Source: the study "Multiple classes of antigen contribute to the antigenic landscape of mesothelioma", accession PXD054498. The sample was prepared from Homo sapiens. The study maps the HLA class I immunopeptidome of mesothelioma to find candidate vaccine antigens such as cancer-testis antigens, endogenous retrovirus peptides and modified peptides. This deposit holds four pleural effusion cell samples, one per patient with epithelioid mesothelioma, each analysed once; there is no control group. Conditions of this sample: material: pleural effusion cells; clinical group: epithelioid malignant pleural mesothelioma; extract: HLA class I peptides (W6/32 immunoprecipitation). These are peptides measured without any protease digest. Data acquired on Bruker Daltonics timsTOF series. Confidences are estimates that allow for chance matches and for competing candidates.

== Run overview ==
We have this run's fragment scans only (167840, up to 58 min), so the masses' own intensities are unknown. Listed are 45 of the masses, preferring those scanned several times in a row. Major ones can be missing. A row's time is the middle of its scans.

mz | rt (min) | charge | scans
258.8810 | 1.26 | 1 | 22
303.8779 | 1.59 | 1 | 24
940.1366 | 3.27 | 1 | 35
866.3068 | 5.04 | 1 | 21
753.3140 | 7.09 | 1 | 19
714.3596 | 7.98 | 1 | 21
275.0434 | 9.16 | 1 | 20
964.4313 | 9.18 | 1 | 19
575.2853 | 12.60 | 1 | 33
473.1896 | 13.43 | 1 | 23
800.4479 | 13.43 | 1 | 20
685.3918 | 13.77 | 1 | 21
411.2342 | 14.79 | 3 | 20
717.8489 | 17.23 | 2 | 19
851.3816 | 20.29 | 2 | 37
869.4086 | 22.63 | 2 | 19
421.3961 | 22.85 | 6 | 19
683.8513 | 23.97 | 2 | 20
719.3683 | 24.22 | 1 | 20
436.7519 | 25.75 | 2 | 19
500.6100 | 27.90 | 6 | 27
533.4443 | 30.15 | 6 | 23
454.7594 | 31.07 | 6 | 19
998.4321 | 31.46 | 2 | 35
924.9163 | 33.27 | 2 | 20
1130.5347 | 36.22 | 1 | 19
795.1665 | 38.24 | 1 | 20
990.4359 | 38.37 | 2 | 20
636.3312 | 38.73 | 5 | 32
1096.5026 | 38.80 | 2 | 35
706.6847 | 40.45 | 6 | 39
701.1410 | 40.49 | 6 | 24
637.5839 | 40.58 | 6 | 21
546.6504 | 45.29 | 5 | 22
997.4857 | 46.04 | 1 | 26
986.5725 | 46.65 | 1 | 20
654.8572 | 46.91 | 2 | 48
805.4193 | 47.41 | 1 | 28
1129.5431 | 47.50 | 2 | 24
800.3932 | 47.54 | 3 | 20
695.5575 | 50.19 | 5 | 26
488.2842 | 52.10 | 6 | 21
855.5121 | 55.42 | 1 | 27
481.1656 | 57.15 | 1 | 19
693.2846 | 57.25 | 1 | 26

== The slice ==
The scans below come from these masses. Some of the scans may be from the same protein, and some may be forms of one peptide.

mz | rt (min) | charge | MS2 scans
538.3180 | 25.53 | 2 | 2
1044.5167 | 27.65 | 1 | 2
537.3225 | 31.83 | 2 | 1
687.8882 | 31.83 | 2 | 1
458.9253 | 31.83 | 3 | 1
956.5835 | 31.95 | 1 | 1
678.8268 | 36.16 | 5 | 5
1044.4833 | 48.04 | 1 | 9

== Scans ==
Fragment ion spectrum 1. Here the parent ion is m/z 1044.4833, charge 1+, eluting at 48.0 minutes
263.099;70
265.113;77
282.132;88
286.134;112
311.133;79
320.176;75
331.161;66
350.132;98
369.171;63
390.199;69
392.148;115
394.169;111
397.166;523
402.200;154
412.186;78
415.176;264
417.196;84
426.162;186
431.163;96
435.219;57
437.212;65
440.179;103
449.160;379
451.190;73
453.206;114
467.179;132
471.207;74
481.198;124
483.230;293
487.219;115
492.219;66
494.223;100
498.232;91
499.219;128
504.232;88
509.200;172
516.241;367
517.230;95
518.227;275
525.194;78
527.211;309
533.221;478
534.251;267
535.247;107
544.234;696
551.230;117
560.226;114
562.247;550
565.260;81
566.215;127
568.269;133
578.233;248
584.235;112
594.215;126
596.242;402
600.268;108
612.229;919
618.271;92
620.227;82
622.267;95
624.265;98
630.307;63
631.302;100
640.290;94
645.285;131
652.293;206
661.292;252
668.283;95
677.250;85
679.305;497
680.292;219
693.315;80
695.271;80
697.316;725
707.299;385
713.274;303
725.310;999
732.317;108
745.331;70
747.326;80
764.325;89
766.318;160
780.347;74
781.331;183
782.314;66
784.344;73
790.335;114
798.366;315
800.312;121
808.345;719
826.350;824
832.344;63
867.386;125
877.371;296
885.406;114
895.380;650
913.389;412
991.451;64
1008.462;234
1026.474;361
Interpreted peaks:
m/z 320.18: y3 +TSI
m/z 483.23: y4 +Y
m/z 630.31: y5 +F
m/z 745.33: y6 +D
m/z 415.18: b4
m/z 562.25: b5 +F
m/z 725.31: b6 +Y
m/z 826.35: b7 +T
m/z 913.39: b8 +S
m/z 397.17: b4-H2O
m/z 544.23: b5-H2O
m/z 707.30: b6-H2O
m/z 808.35: b7-H2O
m/z 895.38: b8-H2O
m/z 534.25: a5
m/z 697.32: a6
m/z 798.37: a7
m/z 1026.47: precursor-H2O
m/z 286.13: int. GID
m/z 394.17: int. FYT-H2O
m/z 412.19: int. FYT
m/z 426.16: int. DFY
m/z 499.22: int. FYTS
m/z 527.21: int. DFYT
m/z 535.25: a5 isotope
Peptide call: EGIDFYTSI
Estimated confidence: 99%

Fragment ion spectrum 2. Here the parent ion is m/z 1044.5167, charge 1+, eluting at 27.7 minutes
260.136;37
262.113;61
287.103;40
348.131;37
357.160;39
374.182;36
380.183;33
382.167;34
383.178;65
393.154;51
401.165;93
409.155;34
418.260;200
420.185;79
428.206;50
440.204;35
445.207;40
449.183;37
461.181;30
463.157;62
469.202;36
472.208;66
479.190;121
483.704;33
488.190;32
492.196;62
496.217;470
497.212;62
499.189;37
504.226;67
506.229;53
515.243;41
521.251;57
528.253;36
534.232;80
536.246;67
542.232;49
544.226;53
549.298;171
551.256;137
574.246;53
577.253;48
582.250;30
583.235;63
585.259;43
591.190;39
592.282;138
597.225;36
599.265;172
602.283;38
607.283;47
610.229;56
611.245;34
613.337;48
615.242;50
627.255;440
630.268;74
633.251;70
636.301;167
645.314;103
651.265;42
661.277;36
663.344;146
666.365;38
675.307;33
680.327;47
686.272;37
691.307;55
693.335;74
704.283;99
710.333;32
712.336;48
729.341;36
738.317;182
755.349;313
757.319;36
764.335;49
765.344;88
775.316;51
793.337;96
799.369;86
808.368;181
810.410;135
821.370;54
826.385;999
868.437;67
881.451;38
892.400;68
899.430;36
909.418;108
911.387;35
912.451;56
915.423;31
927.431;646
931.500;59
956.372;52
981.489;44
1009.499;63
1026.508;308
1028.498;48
Interpreted peaks:
m/z 418.26: y4
m/z 549.30: y5 +M
m/z 663.34: y6 +N
m/z 810.41: y7 +F
m/z 881.45: y8 +A
m/z 496.22: b4
m/z 627.26: b5 +M
m/z 755.35: b6 +K
m/z 826.39: b7 +A
m/z 927.43: b8 +T
m/z 479.19: b4-NH3
m/z 610.23: b5-NH3
m/z 738.32: b6-NH3
m/z 808.37: b7-H2O
m/z 909.42: b8-H2O
m/z 599.27: a5
m/z 899.43: a8
m/z 1026.51: precursor-H2O
m/z 260.14: int. MK
m/z 262.11: int. FN
m/z 374.18: int. NMK
m/z 393.15: int. FNM
m/z 521.25: int. FNMK
m/z 497.21: b4 isotope
Peptide call: YAFNMKATV
Estimated confidence: 99%

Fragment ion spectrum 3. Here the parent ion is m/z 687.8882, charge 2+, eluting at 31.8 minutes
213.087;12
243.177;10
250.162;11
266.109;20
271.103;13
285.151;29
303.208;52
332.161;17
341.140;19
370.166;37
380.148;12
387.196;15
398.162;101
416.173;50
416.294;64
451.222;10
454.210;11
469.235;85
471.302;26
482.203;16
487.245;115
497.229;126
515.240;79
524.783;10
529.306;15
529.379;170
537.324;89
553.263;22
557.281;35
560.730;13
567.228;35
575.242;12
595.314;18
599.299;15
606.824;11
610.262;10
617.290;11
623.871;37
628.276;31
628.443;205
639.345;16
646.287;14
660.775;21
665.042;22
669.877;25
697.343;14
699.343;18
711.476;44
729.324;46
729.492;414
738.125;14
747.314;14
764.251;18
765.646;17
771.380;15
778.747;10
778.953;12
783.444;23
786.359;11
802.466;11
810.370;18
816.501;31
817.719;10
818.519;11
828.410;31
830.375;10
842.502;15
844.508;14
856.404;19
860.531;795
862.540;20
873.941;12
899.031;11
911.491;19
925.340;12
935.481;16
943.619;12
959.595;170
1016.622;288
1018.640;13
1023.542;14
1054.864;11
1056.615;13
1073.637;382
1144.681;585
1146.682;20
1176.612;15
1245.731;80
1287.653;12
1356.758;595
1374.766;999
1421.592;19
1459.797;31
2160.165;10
Interpreted peaks:
m/z 303.21: y2 +KR
m/z 416.29: y3 +I
m/z 529.38: y4 +L
m/z 628.44: y5 +V
m/z 729.49: y6 +T
m/z 860.53: y7 +M
m/z 959.60: y8 +V
m/z 1016.62: y9 +G
m/z 1073.64: y10 +G
m/z 537.32: y10++
m/z 1144.68: y11 +A
m/z 1245.73: y12 +T
m/z 416.17: b5
m/z 515.24: b6 +V
m/z 646.29: b7 +M
m/z 747.31: b8 +T
m/z 711.48: y6-H2O
m/z 471.30: y8-H2O++
m/z 1056.62: y10-NH3
m/z 213.09: b2-H2O
m/z 341.14: b4-H2O
m/z 398.16: b5-H2O
m/z 497.23: b6-H2O
m/z 628.28: b7-H2O
m/z 729.32: b8-H2O
m/z 487.25: a6
m/z 1374.77: precursor
m/z 285.15: int. AGGV
m/z 332.16: int. VMT
Peptide call: ETAGGVMTVLIKR
Estimated confidence: 99%

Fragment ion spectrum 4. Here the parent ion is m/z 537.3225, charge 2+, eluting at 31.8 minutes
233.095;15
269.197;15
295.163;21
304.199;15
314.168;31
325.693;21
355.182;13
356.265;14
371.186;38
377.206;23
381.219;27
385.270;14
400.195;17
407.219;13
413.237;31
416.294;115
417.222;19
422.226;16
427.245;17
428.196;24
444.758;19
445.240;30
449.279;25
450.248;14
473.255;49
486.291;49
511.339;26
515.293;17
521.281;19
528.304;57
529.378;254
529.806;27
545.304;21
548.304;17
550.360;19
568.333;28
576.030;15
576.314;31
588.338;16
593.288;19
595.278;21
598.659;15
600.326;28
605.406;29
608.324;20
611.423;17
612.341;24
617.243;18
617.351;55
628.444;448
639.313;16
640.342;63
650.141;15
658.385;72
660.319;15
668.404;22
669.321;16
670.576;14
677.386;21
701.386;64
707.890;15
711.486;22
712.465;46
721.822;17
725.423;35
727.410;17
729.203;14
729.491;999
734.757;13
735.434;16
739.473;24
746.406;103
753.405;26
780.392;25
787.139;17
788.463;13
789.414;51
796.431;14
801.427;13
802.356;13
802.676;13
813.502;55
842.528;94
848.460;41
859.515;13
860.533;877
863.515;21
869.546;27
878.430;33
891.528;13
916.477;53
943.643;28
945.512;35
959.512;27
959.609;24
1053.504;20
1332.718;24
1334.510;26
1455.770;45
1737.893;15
Relative to scan 3, the neutral mass is about 301.13 Da lighter. Recurring here: scan 3's y3, y4, y5, y6, y7 and y8.
Interpreted peaks:
m/z 416.29: y3 +IKR
m/z 529.38: y4 +L
m/z 628.44: y5 +V
m/z 729.49: y6 +T
m/z 860.53: y7 +M
m/z 959.61: y8 +V
m/z 611.42: y5-NH3
m/z 711.49: y6-H2O
m/z 712.47: y6-NH3
m/z 842.53: y7-H2O
m/z 428.20: b5-H2O
m/z 640.34: b7-H2O
m/z 233.10: int. MT
m/z 445.24: int. MTVL
Peptide call: GGVMTVLIKR
Estimated confidence: 99%

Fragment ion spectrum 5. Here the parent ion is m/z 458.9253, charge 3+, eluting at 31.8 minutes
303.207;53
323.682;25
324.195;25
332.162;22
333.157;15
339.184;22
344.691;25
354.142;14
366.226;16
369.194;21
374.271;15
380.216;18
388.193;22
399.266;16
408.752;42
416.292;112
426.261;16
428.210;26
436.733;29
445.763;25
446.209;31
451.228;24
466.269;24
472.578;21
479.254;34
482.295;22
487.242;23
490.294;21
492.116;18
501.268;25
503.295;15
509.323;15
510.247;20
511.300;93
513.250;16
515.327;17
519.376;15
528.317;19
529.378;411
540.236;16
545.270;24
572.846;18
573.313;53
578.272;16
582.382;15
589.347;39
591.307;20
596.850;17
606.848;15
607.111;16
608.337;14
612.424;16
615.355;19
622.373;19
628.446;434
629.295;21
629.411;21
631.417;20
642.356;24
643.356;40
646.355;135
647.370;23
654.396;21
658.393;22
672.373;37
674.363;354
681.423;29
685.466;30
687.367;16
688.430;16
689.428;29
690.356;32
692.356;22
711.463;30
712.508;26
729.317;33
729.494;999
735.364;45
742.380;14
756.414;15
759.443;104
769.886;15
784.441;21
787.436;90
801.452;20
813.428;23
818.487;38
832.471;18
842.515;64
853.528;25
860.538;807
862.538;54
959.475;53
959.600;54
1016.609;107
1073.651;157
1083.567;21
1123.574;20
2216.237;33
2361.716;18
Same neutral mass as scan 3, in a different charge state and at about the same time. The peaks in common include scan 3's y3, y4, y5, y6, y7, y8, y9 and y10.
Interpreted peaks:
m/z 303.21: y2 +KR
m/z 416.29: y3 +I
m/z 529.38: y4 +L
m/z 628.45: y5 +V
m/z 729.49: y6 +T
m/z 860.54: y7 +M
m/z 959.60: y8 +V
m/z 1016.61: y9 +G
m/z 1073.65: y10 +G
m/z 572.85: y11++ +A
m/z 959.48: b10
m/z 399.27: y3-NH3
m/z 711.46: y6-H2O
m/z 842.52: y7-H2O
m/z 528.32: y10-H2O++
m/z 729.32: b8-H2O
m/z 332.16: int. VMT
Peptide call: ETAGGVMTVLIKR
Estimated confidence: 99%

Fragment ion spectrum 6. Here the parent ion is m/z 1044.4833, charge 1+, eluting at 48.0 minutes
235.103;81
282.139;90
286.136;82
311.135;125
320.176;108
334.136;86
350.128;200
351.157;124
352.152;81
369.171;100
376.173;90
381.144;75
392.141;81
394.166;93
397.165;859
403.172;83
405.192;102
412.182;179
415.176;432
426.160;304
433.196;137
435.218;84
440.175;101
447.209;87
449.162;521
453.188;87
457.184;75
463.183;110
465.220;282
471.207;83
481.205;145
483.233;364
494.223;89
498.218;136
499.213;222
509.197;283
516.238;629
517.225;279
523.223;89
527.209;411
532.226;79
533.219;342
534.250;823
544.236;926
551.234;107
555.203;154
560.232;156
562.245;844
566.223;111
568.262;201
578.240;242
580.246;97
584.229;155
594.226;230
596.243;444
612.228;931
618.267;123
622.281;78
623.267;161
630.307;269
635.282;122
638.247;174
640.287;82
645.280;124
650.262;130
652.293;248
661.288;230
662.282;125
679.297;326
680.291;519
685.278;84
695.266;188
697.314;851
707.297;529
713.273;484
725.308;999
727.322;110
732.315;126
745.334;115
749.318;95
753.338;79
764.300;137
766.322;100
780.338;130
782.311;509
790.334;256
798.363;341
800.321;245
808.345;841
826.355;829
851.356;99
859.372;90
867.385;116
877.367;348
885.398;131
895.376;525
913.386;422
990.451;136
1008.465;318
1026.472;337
Same precursor as scan 1 and at about the same time. Shared peaks include that scan's b4, b5, b6, b7, b8, y3, y5 and y6.
Interpreted peaks:
m/z 320.18: y3 +TSI
m/z 630.31: y5 +FY
m/z 745.33: y6 +D
m/z 415.18: b4
m/z 562.25: b5 +F
m/z 725.31: b6 +Y
m/z 826.36: b7 +T
m/z 913.39: b8 +S
m/z 727.32: y6-H2O
m/z 397.17: b4-H2O
m/z 544.24: b5-H2O
m/z 707.30: b6-H2O
m/z 808.35: b7-H2O
m/z 895.38: b8-H2O
m/z 534.25: a5
m/z 697.31: a6
m/z 798.36: a7
m/z 885.40: a8
m/z 1026.47: precursor-H2O
m/z 286.14: int. GID
m/z 334.14: int. YTS-H2O
m/z 352.15: int. YTS
m/z 394.17: int. FYT-H2O
m/z 412.18: int. FYT
m/z 426.16: int. DFY
m/z 499.21: int. FYTS
m/z 527.21: int. DFYT
Peptide call: EGIDFYTSI
Estimated confidence: 99%

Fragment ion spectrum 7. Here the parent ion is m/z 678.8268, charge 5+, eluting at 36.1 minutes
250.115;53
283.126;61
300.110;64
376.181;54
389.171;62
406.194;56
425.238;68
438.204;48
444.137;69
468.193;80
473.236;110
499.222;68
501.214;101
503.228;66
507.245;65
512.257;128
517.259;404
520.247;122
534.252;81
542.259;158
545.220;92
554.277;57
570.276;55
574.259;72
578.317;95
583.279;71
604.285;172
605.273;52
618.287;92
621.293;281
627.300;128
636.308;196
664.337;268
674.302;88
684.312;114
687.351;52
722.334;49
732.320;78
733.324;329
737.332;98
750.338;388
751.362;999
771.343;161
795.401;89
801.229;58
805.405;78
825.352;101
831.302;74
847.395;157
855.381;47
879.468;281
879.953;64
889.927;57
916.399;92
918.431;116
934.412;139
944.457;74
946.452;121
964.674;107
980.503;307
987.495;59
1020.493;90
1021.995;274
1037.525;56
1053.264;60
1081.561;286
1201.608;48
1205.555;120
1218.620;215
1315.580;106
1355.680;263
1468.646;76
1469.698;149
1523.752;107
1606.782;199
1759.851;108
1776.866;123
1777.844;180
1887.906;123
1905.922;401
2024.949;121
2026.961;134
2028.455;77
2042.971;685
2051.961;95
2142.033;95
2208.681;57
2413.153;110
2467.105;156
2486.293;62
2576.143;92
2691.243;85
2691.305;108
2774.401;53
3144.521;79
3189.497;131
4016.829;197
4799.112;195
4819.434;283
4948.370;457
Interpreted peaks: none made
Peptide call: unknown

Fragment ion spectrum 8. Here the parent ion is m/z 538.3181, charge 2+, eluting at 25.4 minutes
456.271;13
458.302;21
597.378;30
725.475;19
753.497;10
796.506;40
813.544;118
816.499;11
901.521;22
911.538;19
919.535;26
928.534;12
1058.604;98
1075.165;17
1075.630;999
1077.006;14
Interpreted peaks:
m/z 458.30: y4
m/z 813.54: y7 +AKR
m/z 928.53: y8 +D
m/z 901.52: b8
m/z 597.38: y5-NH3
m/z 725.48: y6-NH3
m/z 796.51: y7-NH3
m/z 911.54: y8-NH3
m/z 456.27: y8-NH3++
m/z 1075.63: precursor
Peptide call: FDAKRLIGR
Estimated confidence: 99%

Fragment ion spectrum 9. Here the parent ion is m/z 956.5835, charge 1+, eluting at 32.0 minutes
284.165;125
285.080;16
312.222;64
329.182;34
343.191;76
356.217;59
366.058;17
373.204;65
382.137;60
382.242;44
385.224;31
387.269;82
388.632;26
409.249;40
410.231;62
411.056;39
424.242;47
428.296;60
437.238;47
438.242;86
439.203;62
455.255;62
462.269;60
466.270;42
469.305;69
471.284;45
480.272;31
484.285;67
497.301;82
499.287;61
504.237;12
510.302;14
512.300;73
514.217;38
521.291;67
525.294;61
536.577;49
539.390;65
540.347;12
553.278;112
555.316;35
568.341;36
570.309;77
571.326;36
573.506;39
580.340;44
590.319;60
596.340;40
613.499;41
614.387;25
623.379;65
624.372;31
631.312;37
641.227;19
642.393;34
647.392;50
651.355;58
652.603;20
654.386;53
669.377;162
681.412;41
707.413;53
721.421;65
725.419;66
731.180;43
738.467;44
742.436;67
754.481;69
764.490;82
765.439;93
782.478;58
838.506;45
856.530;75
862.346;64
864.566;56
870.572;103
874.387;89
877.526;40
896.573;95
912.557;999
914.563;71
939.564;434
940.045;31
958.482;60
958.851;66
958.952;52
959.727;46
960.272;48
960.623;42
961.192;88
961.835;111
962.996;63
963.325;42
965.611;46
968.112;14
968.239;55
Interpreted peaks:
m/z 387.27: y3 +VLR
m/z 614.39: y5 +LN
m/z 742.44: y7 +AG
m/z 343.19: b4
m/z 570.31: b6 +LN
m/z 669.38: b7 +V
m/z 782.48: b8 +L
m/z 484.29: y4-NH3
m/z 654.39: y6-NH3
m/z 725.42: y7-NH3
m/z 838.51: y8-NH3
m/z 553.28: b6-NH3
m/z 651.36: b7-H2O
m/z 764.49: b8-H2O
m/z 765.44: b8-NH3
m/z 939.56: precursor-NH3
Peptide call: TIAGLNVLR
Estimated confidence: 99%

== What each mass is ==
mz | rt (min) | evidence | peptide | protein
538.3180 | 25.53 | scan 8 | FDAKRLIGR | HSPA8 (or a close relative)
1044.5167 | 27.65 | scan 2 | YAFNMKATV | HSPA8
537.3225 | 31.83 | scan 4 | GGVMTVLIKR | HSPA8
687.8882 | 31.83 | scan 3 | ETAGGVMTVLIKR | HSPA8
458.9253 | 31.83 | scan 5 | ETAGGVMTVLIKR | HSPA8
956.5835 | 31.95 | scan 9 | TIAGLNVLR | HSPA8
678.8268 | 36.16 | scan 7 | unassigned | -
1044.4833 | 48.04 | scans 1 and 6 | EGIDFYTSI | HSPA8 (or a close relative)

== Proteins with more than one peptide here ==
- Scans 1, 2, 3, 4, 5, 6, 8 and 9: 6 peptides of Heat shock cognate 71 kDa protein (HSPA8, P11142). These scans cover residues 68-76, 163-171, 289-297, 404-416 and 545-553 of its 646 residues. 2 of the peptides could also come from a close relative.